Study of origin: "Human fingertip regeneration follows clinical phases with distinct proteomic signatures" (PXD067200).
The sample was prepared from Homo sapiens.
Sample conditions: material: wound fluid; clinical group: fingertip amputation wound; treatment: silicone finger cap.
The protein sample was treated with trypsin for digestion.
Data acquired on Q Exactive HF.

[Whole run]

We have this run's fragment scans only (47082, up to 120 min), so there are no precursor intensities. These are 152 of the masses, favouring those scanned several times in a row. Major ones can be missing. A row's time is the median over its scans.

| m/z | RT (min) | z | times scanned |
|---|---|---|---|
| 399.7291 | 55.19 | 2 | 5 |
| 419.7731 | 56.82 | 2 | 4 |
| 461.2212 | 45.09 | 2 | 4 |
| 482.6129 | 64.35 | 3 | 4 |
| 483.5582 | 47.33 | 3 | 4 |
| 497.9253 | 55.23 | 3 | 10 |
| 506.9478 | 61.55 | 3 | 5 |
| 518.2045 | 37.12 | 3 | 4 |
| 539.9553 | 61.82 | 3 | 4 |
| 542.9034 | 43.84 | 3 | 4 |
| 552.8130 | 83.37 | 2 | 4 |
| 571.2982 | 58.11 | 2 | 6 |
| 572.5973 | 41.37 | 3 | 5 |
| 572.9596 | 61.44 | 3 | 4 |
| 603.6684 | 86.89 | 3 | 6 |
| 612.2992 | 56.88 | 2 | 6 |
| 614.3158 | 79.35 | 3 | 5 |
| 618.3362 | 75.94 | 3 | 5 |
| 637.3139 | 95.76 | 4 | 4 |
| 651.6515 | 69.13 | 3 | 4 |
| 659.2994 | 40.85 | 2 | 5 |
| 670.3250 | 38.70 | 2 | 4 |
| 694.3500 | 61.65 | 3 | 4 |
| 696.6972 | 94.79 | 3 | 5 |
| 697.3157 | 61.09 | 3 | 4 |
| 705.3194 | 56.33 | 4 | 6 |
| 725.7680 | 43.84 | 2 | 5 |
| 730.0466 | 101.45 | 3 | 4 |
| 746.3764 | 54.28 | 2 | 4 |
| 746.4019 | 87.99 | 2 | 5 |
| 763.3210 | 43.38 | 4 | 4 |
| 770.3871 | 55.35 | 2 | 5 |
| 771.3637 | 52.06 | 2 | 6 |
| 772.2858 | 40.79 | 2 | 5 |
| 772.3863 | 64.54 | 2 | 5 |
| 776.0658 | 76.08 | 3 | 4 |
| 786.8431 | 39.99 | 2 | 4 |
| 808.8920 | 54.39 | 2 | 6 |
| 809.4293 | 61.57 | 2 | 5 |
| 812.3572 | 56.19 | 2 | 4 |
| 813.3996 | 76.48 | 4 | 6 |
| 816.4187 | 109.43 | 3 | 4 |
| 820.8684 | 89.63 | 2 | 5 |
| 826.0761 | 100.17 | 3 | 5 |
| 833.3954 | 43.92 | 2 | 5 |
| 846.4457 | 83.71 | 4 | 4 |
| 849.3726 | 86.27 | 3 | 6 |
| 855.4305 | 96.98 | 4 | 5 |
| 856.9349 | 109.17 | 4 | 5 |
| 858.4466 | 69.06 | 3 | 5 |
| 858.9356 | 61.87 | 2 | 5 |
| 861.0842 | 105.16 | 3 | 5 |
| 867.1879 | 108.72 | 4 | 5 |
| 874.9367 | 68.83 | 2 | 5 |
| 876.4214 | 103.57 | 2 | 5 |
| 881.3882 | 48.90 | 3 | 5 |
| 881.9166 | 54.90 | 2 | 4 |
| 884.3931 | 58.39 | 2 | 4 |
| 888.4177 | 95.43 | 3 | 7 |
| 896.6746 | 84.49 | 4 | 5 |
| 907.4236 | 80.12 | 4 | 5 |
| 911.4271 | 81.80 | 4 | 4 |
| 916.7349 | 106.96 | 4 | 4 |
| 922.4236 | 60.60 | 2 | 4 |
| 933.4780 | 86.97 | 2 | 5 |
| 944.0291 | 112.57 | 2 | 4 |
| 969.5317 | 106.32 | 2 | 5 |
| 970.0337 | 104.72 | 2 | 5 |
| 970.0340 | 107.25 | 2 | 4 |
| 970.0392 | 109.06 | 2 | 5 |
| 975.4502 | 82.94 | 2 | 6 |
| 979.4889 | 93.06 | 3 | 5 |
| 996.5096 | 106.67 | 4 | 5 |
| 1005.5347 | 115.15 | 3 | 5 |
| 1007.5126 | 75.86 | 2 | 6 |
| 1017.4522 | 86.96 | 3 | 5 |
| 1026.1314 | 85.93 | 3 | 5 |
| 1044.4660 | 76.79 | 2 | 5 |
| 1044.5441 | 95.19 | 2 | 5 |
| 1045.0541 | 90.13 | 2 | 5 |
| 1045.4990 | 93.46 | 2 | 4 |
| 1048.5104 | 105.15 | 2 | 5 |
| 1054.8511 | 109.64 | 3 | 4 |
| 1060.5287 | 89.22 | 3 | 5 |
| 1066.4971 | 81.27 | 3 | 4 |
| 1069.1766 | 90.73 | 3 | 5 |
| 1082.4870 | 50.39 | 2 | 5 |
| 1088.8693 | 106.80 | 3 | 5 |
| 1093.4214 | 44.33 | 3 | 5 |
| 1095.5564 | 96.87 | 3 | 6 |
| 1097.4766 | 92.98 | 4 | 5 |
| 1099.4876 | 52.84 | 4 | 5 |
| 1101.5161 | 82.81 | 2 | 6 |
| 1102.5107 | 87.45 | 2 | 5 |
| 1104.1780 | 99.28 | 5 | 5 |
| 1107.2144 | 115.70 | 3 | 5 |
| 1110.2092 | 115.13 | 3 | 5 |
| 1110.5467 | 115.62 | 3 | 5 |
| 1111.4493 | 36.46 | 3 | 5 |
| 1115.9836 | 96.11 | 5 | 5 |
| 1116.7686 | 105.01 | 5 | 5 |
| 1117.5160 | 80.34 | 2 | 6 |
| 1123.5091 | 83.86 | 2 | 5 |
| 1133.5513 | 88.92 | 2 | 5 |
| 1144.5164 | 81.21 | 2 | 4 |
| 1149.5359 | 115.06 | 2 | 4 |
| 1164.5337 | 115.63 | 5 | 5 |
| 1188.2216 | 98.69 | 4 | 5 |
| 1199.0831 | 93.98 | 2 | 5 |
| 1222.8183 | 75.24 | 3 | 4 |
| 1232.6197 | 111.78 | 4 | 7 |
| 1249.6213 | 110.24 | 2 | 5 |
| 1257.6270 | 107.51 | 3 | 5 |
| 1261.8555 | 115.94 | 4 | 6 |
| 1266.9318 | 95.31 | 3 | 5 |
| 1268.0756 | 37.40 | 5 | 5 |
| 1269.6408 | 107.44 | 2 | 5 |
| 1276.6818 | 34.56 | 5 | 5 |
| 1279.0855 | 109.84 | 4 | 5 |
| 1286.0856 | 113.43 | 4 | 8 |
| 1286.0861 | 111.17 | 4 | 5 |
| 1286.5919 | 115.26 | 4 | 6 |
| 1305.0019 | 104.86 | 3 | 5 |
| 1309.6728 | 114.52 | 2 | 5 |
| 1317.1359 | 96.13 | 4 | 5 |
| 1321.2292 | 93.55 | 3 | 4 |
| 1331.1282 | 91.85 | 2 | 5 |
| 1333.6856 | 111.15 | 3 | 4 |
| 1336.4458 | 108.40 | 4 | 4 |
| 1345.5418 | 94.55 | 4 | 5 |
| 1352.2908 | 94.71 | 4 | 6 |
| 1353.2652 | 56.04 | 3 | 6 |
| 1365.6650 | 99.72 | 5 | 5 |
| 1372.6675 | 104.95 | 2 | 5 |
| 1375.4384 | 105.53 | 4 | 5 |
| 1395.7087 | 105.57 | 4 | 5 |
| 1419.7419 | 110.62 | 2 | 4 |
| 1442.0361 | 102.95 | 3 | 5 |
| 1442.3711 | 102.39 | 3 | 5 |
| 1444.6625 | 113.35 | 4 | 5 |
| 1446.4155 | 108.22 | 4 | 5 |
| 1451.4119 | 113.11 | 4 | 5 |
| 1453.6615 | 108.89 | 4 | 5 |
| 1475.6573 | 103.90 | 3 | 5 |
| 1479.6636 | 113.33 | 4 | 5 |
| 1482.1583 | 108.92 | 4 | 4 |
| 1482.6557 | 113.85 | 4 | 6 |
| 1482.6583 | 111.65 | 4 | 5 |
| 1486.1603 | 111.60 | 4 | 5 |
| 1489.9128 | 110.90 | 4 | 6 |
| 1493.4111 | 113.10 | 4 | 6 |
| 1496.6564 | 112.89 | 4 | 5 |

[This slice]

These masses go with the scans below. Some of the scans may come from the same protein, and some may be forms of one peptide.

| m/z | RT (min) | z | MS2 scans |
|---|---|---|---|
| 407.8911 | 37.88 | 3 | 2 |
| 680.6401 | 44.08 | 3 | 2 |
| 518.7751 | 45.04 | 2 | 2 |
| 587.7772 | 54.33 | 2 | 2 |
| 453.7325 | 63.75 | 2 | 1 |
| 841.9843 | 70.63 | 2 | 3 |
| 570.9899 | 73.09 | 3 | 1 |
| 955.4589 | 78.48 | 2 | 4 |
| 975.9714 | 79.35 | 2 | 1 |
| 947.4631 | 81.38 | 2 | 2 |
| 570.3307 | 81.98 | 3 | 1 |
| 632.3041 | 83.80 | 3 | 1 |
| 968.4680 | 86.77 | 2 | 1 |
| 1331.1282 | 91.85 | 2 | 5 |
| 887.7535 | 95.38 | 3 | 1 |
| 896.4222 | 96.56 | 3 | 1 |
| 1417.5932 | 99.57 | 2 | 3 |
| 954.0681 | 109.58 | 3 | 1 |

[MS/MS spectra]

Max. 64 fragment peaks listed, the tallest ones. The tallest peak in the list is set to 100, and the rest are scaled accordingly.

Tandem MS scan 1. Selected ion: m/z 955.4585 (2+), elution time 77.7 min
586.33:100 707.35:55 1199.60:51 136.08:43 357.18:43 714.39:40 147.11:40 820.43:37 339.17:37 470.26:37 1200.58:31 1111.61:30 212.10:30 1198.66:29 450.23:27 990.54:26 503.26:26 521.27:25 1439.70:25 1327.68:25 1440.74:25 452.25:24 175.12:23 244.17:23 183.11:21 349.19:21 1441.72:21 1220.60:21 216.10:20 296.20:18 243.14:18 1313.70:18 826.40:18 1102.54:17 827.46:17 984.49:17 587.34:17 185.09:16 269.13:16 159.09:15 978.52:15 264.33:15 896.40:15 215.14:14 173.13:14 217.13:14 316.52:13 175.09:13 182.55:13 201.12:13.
Labelled peaks:
147.11 → y1
349.19 → y2
450.23 → y3
521.27 → y4
707.35 → y5
820.43 → y6
990.54 → y8
1439.70 → y12
357.18 → b4
503.26 → y4-H2O
339.17 → b4-H2O
269.13 → internal PNG
136.08 → immonium Y
159.09 → immonium W
Peptide matches:
* ASTPNGYDNGIIWATW[Oxidation]K	fairly high
From: Fibrinogen gamma chain (FGG, P02679)

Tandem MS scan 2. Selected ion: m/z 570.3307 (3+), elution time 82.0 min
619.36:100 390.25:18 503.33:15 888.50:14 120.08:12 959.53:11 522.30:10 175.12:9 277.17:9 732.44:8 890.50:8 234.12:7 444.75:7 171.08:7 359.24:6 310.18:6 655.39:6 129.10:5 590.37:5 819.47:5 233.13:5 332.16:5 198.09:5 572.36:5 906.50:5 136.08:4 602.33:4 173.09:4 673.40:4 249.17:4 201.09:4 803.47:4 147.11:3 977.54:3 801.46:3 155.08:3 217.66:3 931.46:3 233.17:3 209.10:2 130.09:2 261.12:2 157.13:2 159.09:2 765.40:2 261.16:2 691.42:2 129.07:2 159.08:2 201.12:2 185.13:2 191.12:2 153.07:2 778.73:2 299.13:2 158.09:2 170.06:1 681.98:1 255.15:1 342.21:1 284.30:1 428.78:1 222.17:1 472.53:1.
Labelled peaks:
175.12 → y1
359.24 → y3
522.30 → y4
619.36 → y5
310.18 → y5++
732.44 → y6
803.47 → y7
890.50 → y8
277.17 → b2
390.25 → b3
503.33 → b4
590.37 → b5
691.42 → b6
819.47 → b7
906.50 → b8
977.54 → b9
158.09 → y1-NH3
342.21 → y3-NH3
602.33 → y5-NH3
572.36 → b5-H2O
673.40 → b6-H2O
801.46 → b7-H2O
888.50 → b8-H2O
444.75 → b8-H2O++
959.53 → b9-H2O
249.17 → a2
157.13 → internal AI-CO
159.08 → internal SA
185.13 → internal AI
201.12 → internal IS
233.13 → internal PY-CO
261.12 → internal PY
332.16 → internal PYA
136.08 → immonium Y
Peptide matches:
* [Delta:H(2)C(2)]-IHLISTQSAIPYALR	fairly high
From: Fibrinogen gamma chain (FGG, P02679)

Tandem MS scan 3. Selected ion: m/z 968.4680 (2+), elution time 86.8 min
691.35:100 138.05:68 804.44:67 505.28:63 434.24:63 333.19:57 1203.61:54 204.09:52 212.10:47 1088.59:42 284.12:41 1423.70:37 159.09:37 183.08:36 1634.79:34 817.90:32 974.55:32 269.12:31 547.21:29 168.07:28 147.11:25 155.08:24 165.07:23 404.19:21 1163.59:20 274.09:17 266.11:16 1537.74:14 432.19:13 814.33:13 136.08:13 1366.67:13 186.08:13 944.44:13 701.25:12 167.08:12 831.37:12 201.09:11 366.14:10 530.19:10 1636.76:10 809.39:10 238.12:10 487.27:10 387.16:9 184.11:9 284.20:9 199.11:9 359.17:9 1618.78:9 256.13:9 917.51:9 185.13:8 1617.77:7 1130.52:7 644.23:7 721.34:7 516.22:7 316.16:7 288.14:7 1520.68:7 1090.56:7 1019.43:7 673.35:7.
Labelled peaks:
147.11 → y1
333.19 → y2
434.24 → y3
505.28 → y4
691.35 → y5
804.44 → y6
974.55 → y8
1088.59 → y9
1203.61 → y10
1366.67 → y11
1423.70 → y12
1537.74 → y13
1634.79 → y14
817.90 → y14++
201.09 → b2
316.16 → y2-NH3
487.27 → y4-H2O
673.35 → y5-H2O
1617.77 → y14-NH3
809.39 → y14-NH3++
183.08 → b2-H2O
284.12 → b3-H2O
184.11 → internal PN-CO
199.11 → internal TP
212.10 → internal PN
269.12 → internal PNG
284.20 → internal GII
288.14 → internal TW
359.17 → internal WAT
432.19 → internal PNGY
547.21 → internal PNGYD
136.08 → immonium Y
159.09 → immonium W
1618.78 → y14-NH3 M+1
Peptide matches:
* [Acetyl]-ASTPNGYDNGIIWATWK	fairly high
From: Fibrinogen gamma chain (FGG, P02679)

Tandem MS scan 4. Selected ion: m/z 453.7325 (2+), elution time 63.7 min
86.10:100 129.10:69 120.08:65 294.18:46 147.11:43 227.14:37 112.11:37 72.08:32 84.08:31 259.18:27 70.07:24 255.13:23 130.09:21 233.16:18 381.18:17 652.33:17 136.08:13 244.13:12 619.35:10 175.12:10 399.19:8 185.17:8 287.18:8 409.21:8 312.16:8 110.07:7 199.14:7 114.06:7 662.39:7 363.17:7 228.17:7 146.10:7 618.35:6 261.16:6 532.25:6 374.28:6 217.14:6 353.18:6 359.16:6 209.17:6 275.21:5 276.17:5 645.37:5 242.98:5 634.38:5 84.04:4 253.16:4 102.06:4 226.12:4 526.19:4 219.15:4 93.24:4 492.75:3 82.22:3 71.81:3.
Labelled peaks:
147.11 → y1
294.18 → y2
409.21 → y3
652.33 → y6
255.13 → b2
312.16 → b3
399.19 → b4
129.10 → y1-H2O
130.09 → y1-NH3
276.17 → y2-H2O
381.18 → b4-H2O
112.11 → a1
227.14 → a2
226.12 → internal GSV-H2O
244.13 → internal GSV
359.16 → internal DGSV
72.08 → immonium V
84.08 → immonium K-NH3
86.10 → immonium L/I
120.08 → immonium F
Peptide matches:
* [Delta:H(2)C(2)]-LDGSVDFK	fairly high
From: Fibrinogen gamma chain (FGG, P02679)

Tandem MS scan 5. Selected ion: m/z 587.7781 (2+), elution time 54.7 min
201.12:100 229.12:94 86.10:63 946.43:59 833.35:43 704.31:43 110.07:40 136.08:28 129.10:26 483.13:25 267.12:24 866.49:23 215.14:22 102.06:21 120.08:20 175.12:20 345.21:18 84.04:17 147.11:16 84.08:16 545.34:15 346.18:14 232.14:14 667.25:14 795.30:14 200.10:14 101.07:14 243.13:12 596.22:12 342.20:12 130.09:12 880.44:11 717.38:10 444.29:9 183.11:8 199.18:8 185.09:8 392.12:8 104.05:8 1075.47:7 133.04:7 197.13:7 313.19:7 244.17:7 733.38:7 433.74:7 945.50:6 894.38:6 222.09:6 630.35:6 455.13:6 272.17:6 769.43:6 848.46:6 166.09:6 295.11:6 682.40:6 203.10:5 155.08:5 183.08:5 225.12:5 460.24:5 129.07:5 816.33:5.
Labelled peaks:
175.12 → y1
232.14 → y2
346.18 → y3
704.31 → y5
833.35 → y6
946.43 → y7
1075.47 → y8
229.12 → b2
342.20 → b3
816.33 → y6-NH3
201.12 → a2
215.14 → internal EL-CO
225.12 → internal EL-H2O
243.13 → internal EL
84.04 → immonium E-H2O
86.10 → immonium L/I
102.06 → immonium E
Peptide matches:
* VELED[Carbamidomethyl]WNGR	medium
From: Fibrinogen gamma chain (FGG, P02679), if the peptide is right

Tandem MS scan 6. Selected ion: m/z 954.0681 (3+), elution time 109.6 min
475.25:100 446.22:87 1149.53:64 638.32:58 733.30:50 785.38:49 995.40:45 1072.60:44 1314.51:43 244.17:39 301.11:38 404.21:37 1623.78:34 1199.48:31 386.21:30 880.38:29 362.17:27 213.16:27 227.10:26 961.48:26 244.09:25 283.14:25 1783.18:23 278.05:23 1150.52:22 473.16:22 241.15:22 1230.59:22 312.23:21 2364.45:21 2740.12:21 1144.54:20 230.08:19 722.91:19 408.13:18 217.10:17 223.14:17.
Labelled peaks:
446.22 → y4
733.30 → y7
880.38 → y8
995.40 → y9
1199.48 → y11
1314.51 → y12
241.15 → b2
404.21 → b3
475.25 → b4
638.32 → b5
785.38 → b6
223.14 → b2-H2O
386.21 → b3-H2O
213.16 → a2
230.08 → internal GGD
244.09 → internal GDA
301.11 → internal AGGD
Peptide matches:
* [Delta:H(2)C(2)]-LTYAYFAGGDAGDAFDGFDFGDDPSDK	low
From: Fibrinogen gamma chain (FGG, P02679), if the peptide is right

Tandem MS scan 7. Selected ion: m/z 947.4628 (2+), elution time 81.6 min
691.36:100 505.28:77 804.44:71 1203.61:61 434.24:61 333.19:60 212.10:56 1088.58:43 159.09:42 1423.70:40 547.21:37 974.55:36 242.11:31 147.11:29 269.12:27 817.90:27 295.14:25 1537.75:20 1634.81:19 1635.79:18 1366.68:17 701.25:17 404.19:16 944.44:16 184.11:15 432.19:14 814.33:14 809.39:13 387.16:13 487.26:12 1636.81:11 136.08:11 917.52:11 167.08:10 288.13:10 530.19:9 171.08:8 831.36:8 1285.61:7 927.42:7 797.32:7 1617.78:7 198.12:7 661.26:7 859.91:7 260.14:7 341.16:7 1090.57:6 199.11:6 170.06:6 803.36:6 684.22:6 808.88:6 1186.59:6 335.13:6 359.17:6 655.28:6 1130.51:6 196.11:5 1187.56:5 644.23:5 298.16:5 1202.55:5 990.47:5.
Relative to scan 1, the neutral mass is about 15.99 Da lighter. The peaks in common include scan 1's y1. Shifted by that mass: that scan's y2 to 333.19, y3 to 434.24, y4 to 505.28, y5 to 691.36, y6 to 804.44.
Labelled peaks:
147.11 → y1
333.19 → y2
434.24 → y3
505.28 → y4
691.36 → y5
804.44 → y6
917.52 → y7
974.55 → y8
1088.58 → y9
1203.61 → y10
1366.68 → y11
1423.70 → y12
1537.75 → y13
1634.81 → y14
817.90 → y14++
487.26 → y4-H2O
1186.59 → y10-NH3
1617.78 → y14-NH3
809.39 → y14-NH3++
859.91 → y15-NH3++
242.11 → b3-H2O
184.11 → internal PN-CO
199.11 → internal TP
212.10 → internal PN
260.14 → internal TW-CO
269.12 → internal PNG
288.13 → internal TW
335.13 → internal NGY
341.16 → internal WAT-H2O
359.17 → internal WAT
432.19 → internal PNGY
547.21 → internal PNGYD
661.26 → internal PNGYDN
136.08 → immonium Y
159.09 → immonium W
Peptide matches:
* ASTPNGYDNGIIWATWK	high
From: Fibrinogen gamma chain (FGG, P02679)

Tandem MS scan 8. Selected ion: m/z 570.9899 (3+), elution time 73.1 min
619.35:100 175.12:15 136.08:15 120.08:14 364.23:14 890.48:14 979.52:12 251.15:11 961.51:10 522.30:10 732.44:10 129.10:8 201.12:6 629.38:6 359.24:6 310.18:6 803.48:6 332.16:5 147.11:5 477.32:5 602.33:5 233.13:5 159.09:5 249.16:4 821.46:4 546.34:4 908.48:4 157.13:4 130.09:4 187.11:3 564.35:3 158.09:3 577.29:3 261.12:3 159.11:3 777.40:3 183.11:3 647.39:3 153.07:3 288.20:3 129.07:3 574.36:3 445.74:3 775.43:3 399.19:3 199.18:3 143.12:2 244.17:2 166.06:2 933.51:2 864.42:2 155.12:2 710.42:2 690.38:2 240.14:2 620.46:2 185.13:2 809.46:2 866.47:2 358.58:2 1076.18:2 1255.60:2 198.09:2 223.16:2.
Against scan 2, this peptide measures about 1.98 Da heavier. Recurring here: scan 2's y1, y3, y4, y5, y5++, y6 and y7. Shifted by that mass: scan 2's b8 to 908.48, b9 to 979.52.
Labelled peaks:
175.12 → y1
288.20 → y2
359.24 → y3
522.30 → y4
619.35 → y5
310.18 → y5++
732.44 → y6
803.48 → y7
251.15 → b2
364.23 → b3
477.32 → b4
564.35 → b5
908.48 → b8
979.52 → b9
158.09 → y1-NH3
602.33 → y5-NH3
546.34 → b5-H2O
647.39 → b6-H2O
775.43 → b7-H2O
890.48 → b8-H2O
445.74 → b8-H2O++
961.51 → b9-H2O
223.16 → a2
157.13 → internal AI-CO
183.11 → internal IS-H2O
185.13 → internal AI
201.12 → internal IS
233.13 → internal PY-CO
261.12 → internal PY
332.16 → internal PYA
136.08 → immonium Y
Peptide matches:
* IHLISTQS[Formyl]AIPYALR	medium
* IHLIST[Formyl]QSAIPYALR	very low
The site of the modification is ambiguous.
From: Fibrinogen gamma chain (FGG, P02679)

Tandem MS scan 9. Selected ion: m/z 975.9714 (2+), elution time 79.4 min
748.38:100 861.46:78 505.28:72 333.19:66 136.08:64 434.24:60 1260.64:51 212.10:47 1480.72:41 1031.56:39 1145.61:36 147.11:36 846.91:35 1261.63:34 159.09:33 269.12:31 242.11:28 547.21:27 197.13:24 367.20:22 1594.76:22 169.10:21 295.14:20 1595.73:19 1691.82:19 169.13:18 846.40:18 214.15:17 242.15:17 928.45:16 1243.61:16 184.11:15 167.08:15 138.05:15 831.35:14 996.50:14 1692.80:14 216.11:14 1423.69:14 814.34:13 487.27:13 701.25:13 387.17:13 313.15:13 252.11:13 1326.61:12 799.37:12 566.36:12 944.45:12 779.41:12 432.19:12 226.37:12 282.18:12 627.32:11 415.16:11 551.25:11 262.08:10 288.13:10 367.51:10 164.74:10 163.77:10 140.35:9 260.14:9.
Labelled peaks: no assignments
Peptide matches: no peptide assigned

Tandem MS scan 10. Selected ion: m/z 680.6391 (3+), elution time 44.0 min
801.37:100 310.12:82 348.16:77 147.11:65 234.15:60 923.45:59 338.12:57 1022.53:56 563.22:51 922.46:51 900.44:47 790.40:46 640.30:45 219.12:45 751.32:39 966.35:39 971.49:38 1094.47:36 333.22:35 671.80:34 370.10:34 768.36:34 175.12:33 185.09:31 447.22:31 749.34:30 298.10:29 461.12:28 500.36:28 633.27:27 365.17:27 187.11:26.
Labelled peaks:
147.11 → y1
234.15 → y2
640.30 → y6
768.36 → y7
1094.47 → y9
298.10 → b2
563.22 → b5
751.32 → y7-NH3
749.34 → b14-NH3++
Peptide matches:
* C[Carbamidomethyl]HAGHLNGVYYQGGT[Formyl]YSK	very low
From: Fibrinogen gamma chain (FGG, P02679), if the peptide is right

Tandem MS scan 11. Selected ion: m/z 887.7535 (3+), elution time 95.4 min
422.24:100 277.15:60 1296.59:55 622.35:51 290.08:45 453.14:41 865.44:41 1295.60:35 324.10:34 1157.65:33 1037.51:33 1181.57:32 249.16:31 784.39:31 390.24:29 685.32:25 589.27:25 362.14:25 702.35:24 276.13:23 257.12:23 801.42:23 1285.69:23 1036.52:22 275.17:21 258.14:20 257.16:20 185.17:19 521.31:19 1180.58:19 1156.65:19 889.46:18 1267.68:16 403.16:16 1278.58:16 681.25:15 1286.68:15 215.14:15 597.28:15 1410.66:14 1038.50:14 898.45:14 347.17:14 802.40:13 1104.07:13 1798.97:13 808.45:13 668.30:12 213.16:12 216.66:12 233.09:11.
Labelled peaks:
275.17 → y2
422.24 → y3
521.31 → y4
622.35 → y5
808.45 → y6
865.44 → y7
1036.52 → y9
1180.58 → y11
1295.60 → y12
589.27 → b5
702.35 → b6
801.42 → b7
257.16 → y2-H2O
258.14 → y2-NH3
1278.58 → y12-NH3
685.32 → b6-NH3
784.39 → b7-NH3
453.14 → internal YC[Carbamidomethyl]E
Peptide matches:
* ANQQFLVYC[Carbamidomethyl]EIDGSGNGWTVFQK	high
From: Fibrinogen gamma chain (FGG, P02679)

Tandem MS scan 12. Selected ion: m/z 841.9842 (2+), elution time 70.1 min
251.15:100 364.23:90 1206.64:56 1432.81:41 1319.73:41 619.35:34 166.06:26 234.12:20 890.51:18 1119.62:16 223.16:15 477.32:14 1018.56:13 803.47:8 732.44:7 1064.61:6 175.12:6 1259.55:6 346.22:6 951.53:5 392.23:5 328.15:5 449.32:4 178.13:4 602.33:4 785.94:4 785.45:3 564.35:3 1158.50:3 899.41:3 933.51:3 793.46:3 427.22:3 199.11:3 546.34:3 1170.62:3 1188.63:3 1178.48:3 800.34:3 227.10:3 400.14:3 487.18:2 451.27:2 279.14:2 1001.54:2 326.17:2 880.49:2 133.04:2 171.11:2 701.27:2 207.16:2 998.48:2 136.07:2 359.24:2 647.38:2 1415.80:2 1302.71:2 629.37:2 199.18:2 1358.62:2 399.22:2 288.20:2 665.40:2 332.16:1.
Relative to scan 2, the neutral mass is about 26.02 Da lighter. Recurring here: that scan's y1, y3, y5, y6, y7 and y8. Moved by the same mass: scan 2's b2 to 251.15, b3 to 364.23, b4 to 477.32, b5 to 564.35, b6 to 665.40.
Labelled peaks:
175.12 → y1
288.20 → y2
359.24 → y3
619.35 → y5
732.44 → y6
803.47 → y7
890.51 → y8
1018.56 → y9
1119.62 → y10
1206.64 → y11
1319.73 → y12
1432.81 → y13
785.45 → y14++
251.15 → b2
364.23 → b3
477.32 → b4
564.35 → b5
665.40 → b6
793.46 → b7
880.49 → b8
951.53 → b9
1064.61 → b10
602.33 → y5-NH3
1001.54 → y9-NH3
1188.63 → y11-H2O
1302.71 → y12-NH3
1415.80 → y13-NH3
346.22 → b3-H2O
546.34 → b5-H2O
647.38 → b6-H2O
933.51 → b9-H2O
223.16 → a2
449.32 → a4
332.16 → internal PYA
451.27 → internal HLIS
136.07 → immonium Y
785.94 → y14++ M+1
Peptide matches:
* IHLISTQSAIPYALR	high
From: Fibrinogen gamma chain (FGG, P02679)

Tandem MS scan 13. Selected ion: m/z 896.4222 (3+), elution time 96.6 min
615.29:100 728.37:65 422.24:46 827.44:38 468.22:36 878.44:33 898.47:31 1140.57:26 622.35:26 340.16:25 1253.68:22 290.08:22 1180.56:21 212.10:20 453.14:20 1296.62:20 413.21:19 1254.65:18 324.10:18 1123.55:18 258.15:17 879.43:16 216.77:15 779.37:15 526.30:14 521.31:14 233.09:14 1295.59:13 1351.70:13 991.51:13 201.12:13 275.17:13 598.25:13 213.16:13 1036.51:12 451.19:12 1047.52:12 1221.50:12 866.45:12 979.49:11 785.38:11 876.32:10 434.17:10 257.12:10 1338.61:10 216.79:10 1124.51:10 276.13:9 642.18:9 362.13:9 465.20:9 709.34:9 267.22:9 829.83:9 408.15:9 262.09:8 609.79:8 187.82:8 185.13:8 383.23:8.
Against scan 11, the neutral mass is about 26.01 Da heavier. The peaks in common include scan 11's y2, y3, y4, y5, y9, y11 and y12. Moved by the same mass: that scan's b5 to 615.29.
Labelled peaks:
275.17 → y2
422.24 → y3
521.31 → y4
622.35 → y5
979.49 → y8
1036.51 → y9
1123.55 → y10
1180.56 → y11
1295.59 → y12
212.10 → b2
340.16 → b3
468.22 → b4
615.29 → b5
728.37 → b6
827.44 → b7
258.15 → y2-NH3
451.19 → b4-NH3
598.25 → b5-NH3
201.12 → internal TV
213.16 → internal LV
257.12 → internal QQ
262.09 → internal C[Carbamidomethyl]E-CO
290.08 → internal C[Carbamidomethyl]E
324.10 → internal YC[Carbamidomethyl]
453.14 → internal YC[Carbamidomethyl]E
Peptide matches:
* [Delta:H(2)C(2)]-ANQQFLVYC[Carbamidomethyl]EIDGSGNGWTVFQK	fairly high
From: Fibrinogen gamma chain (FGG, P02679)

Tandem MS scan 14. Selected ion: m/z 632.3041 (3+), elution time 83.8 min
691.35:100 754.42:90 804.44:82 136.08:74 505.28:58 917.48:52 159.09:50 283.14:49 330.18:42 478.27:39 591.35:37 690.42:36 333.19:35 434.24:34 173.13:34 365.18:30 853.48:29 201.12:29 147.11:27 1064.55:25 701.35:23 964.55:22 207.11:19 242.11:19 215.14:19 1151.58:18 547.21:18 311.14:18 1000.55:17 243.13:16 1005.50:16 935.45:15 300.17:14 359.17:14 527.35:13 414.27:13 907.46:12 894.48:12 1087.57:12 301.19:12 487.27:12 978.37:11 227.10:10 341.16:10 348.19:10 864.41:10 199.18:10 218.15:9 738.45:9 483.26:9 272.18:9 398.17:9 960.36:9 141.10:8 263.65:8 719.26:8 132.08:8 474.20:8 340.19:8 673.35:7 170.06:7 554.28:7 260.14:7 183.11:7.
Compared with scan 7, the neutral mass is about 0.98 Da heavier. Shared peaks include that scan's y1, y2, y3, y4, y5 and y6.
Labelled peaks:
147.11 → y1
333.19 → y2
434.24 → y3
505.28 → y4
691.35 → y5
804.44 → y6
487.27 → y4-H2O
673.35 → y5-H2O
242.11 → b3-H2O
960.36 → b10-H2O
341.16 → internal WAT-H2O
359.17 → internal WAT
547.21 → internal PNGYD
136.08 → immonium Y
159.09 → immonium W
Peptide matches:
* ASTPNGYDN[Deamidated]GIIWATWK	low
* ASTPN[Deamidated]GYDNGIIWATWK	very low
The site of the modification is ambiguous.
From: Fibrinogen gamma chain (FGG, P02679)

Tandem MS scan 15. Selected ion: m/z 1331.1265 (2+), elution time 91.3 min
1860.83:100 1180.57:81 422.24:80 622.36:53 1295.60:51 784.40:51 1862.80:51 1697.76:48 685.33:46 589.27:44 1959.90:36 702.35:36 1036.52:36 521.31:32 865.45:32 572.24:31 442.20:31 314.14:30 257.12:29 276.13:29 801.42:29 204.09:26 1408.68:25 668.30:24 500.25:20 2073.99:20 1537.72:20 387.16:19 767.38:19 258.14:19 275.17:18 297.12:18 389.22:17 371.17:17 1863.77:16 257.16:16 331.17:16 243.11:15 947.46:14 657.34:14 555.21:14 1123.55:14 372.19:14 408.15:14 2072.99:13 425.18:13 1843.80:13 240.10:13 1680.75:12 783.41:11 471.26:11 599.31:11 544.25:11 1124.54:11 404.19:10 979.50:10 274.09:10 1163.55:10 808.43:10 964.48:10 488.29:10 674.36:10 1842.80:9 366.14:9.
Same neutral mass as scan 11, at another charge, but 4 min earlier. Shared peaks include scan 11's y3, y4, y5, y6, y7, y9, y11 and y12.
Labelled peaks:
275.17 → y2
422.24 → y3
521.31 → y4
622.36 → y5
808.43 → y6
865.45 → y7
979.50 → y8
1036.52 → y9
1123.55 → y10
1180.57 → y11
1295.60 → y12
1408.68 → y13
1537.72 → y14
1697.76 → y15
1860.83 → y16
1959.90 → y17
2072.99 → y18
314.14 → b3
442.20 → b4
589.27 → b5
702.35 → b6
801.42 → b7
964.48 → b8
257.16 → y2-H2O
258.14 → y2-NH3
1163.55 → y11-NH3
1842.80 → y16-H2O
1843.80 → y16-NH3
297.12 → b3-NH3
425.18 → b4-NH3
572.24 → b5-NH3
685.33 → b6-NH3
783.41 → b7-H2O
784.40 → b7-NH3
947.46 → b8-NH3
674.36 → a6
243.11 → internal NQ
257.12 → internal QQ
276.13 → internal QF
371.17 → internal NQQ
389.22 → internal QFL
404.19 → internal QQF
488.29 → internal QFLV
2073.99 → y18 M+1
Peptide matches:
* ANQQFLVYC[Carbamidomethyl]EIDGSGNGWTVFQK	high
From: Fibrinogen gamma chain (FGG, P02679)

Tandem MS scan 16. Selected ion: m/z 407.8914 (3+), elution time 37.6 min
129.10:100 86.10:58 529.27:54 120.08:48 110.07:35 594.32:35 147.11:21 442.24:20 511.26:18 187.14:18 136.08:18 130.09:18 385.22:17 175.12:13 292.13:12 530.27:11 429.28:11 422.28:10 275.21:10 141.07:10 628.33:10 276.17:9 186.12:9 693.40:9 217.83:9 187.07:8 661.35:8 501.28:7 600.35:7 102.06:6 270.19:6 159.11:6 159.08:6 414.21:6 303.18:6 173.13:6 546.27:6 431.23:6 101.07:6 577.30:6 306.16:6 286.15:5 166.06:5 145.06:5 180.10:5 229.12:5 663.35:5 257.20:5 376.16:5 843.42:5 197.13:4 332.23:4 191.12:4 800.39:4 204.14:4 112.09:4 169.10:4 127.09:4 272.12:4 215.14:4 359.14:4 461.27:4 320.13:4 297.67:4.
Labelled peaks:
147.11 → y1
275.21 → y2
422.28 → y3
594.32 → y4
297.67 → y4++
693.40 → y5
270.19 → b2
385.22 → b3
442.24 → b4
529.27 → b5
628.33 → b6
800.39 → b7
129.10 → y1-H2O
130.09 → y1-NH3
257.20 → y2-H2O
577.30 → y4-NH3
127.09 → b2-NH3++
511.26 → b5-H2O
306.16 → b6-NH3++
501.28 → a5
600.35 → a6
145.06 → internal GS
229.12 → internal LD
272.12 → internal VD[Carbamidomethyl]
276.17 → internal FK
292.13 → internal D[Carbamidomethyl]F-CO
320.13 → internal D[Carbamidomethyl]F
86.10 → immonium L/I
112.09 → immonium R-NH3
120.08 → immonium F
Peptide matches:
* RLDGSVD[Carbamidomethyl]FKK	fairly high
From: Fibrinogen gamma chain (FGG, P02679)

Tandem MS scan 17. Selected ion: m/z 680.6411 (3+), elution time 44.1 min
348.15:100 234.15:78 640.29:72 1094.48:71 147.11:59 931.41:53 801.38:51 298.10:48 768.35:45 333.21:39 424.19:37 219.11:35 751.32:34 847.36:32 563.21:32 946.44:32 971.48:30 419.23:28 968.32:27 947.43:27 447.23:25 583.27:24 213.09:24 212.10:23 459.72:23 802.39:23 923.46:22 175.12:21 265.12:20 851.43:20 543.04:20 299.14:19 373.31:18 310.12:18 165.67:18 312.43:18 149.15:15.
Labelled peaks:
147.11 → y1
234.15 → y2
583.27 → y5
640.29 → y6
768.35 → y7
931.41 → y8
1094.48 → y9
298.10 → b2
563.21 → b5
847.36 → b8
424.19 → b8++
946.44 → b9
751.32 → y7-NH3
Peptide matches:
* C[Carbamidomethyl]HAGHLNGVYYQGGT[Formyl]YSK	medium
* C[Carbamidomethyl]HAGHLNGVYYQGGTYS[Formyl]K	very low
The site of the modification is ambiguous.
From: Fibrinogen gamma chain (FGG, P02679)

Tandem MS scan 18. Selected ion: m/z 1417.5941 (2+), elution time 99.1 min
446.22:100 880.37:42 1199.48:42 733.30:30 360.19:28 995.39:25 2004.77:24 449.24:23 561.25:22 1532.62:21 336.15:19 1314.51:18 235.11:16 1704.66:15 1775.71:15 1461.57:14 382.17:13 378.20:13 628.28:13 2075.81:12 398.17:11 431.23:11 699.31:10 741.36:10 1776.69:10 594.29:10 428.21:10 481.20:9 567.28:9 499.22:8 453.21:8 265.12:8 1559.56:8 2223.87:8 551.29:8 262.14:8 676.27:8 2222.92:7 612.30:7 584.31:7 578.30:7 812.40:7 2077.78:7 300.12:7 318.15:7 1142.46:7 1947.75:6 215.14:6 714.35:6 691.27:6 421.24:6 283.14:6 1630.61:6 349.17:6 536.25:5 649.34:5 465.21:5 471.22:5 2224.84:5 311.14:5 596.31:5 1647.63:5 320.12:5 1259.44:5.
Labelled peaks:
262.14 → y2
349.17 → y3
446.22 → y4
561.25 → y5
676.27 → y6
733.30 → y7
880.37 → y8
995.39 → y9
1142.46 → y10
1199.48 → y11
1314.51 → y12
1461.57 → y13
1532.62 → y14
1647.63 → y15
1704.66 → y16
1775.71 → y17
1947.75 → y19
2004.77 → y20
2075.81 → y21
215.14 → b2
378.20 → b3
449.24 → b4
612.30 → b5
428.21 → y4-H2O
1630.61 → y15-NH3
360.19 → b3-H2O
431.23 → b4-H2O
594.29 → b5-H2O
741.36 → b6-H2O
812.40 → b7-H2O
421.24 → a4
584.31 → a5
235.11 → internal YA
265.12 → internal TY
283.14 → internal YF-CO
300.12 → internal DPS
311.14 → internal YF
318.15 → internal TYA-H2O
320.12 → internal FDG
336.15 → internal TYA
382.17 → internal AYF
398.17 → internal YAY
453.21 → internal AYFA
499.22 → internal TYAY
Peptide matches:
* LTYAYFAGGDAGDAFDGFDFGDDPSDK	high
From: Fibrinogen gamma chain (FGG, P02679)

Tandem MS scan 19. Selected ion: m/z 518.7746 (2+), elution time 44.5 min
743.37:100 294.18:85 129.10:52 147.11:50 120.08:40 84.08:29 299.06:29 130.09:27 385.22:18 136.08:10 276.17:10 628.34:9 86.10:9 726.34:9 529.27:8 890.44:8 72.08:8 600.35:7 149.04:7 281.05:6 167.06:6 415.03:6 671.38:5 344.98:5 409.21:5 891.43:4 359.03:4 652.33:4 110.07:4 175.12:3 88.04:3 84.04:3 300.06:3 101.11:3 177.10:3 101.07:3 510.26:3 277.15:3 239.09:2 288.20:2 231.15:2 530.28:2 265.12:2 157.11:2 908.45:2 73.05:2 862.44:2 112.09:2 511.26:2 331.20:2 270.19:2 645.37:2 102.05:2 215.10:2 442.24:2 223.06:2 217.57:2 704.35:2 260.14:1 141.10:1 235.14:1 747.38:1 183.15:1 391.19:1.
Compared with scan 16, this peptide measures about 185.12 Da lighter. Shared peaks include that scan's b2, b3, b4, b5, b6 and y1. Shifted by that mass: that scan's y4 to 409.21 (y3 here).
Labelled peaks:
147.11 → y1
294.18 → y2
409.21 → y3
652.33 → y6
270.19 → b2
385.22 → b3
442.24 → b4
529.27 → b5
628.34 → b6
743.37 → b7
129.10 → y1-H2O
130.09 → y1-NH3
276.17 → y2-H2O
277.15 → y2-NH3
391.19 → y3-H2O
511.26 → b5-H2O
726.34 → b7-NH3
600.35 → a6
510.26 → precursor-NH3++
215.10 → internal VD
72.08 → immonium V
84.08 → immonium K-NH3
86.10 → immonium L/I
88.04 → immonium D
101.11 → immonium K
112.09 → immonium R-NH3
120.08 → immonium F
Peptide matches:
* RLDGSVDFK	high
From: Fibrinogen gamma chain (FGG, P02679)

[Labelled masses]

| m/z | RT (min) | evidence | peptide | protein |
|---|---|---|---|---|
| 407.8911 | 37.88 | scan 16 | RLDGSVD[Carbamidomethyl]FKK | FGG |
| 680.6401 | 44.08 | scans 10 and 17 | C[Carbamidomethyl]HAGHLNGVYYQGGT[Formyl]YSK (site uncertain) | FGG |
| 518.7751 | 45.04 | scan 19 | RLDGSVDFK | FGG |
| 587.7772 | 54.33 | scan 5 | VELED[Carbamidomethyl]WNGR (uncertain) | FGG, if the peptide is right |
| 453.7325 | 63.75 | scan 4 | [Delta:H(2)C(2)]-LDGSVDFK | FGG |
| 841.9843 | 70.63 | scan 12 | IHLISTQSAIPYALR | FGG |
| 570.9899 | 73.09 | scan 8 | IHLISTQS[Formyl]AIPYALR (site uncertain) | FGG |
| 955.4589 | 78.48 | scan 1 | ASTPNGYDNGIIWATW[Oxidation]K | FGG |
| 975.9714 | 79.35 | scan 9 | no label | - |
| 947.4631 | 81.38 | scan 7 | ASTPNGYDNGIIWATWK | FGG |
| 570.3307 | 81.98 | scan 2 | [Delta:H(2)C(2)]-IHLISTQSAIPYALR | FGG |
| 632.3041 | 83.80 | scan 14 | ASTPNGYDN[Deamidated]GIIWATWK (site uncertain) | FGG |
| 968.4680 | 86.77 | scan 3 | [Acetyl]-ASTPNGYDNGIIWATWK | FGG |
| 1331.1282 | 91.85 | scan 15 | ANQQFLVYC[Carbamidomethyl]EIDGSGNGWTVFQK | FGG |
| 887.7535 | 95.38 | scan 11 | ANQQFLVYC[Carbamidomethyl]EIDGSGNGWTVFQK | FGG |
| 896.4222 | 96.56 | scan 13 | [Delta:H(2)C(2)]-ANQQFLVYC[Carbamidomethyl]EIDGSGNGWTVFQK | FGG |
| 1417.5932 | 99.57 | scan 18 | LTYAYFAGGDAGDAFDGFDFGDDPSDK | FGG |
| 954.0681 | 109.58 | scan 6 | [Delta:H(2)C(2)]-LTYAYFAGGDAGDAFDGFDFGDDPSDK (only a guess) | FGG, if the peptide is right |

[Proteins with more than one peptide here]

- Scans 1, 2, 3, 4, 7, 8, 11, 12, 13, 14, 15, 16, 17, 18 and 19: 8 peptides of Fibrinogen gamma chain (FGG, P02679). These scans cover residues 200-232, 259-273, 302-328 and 365-399 of its 453 residues. Scans 5, 6 and 10 may belong here too.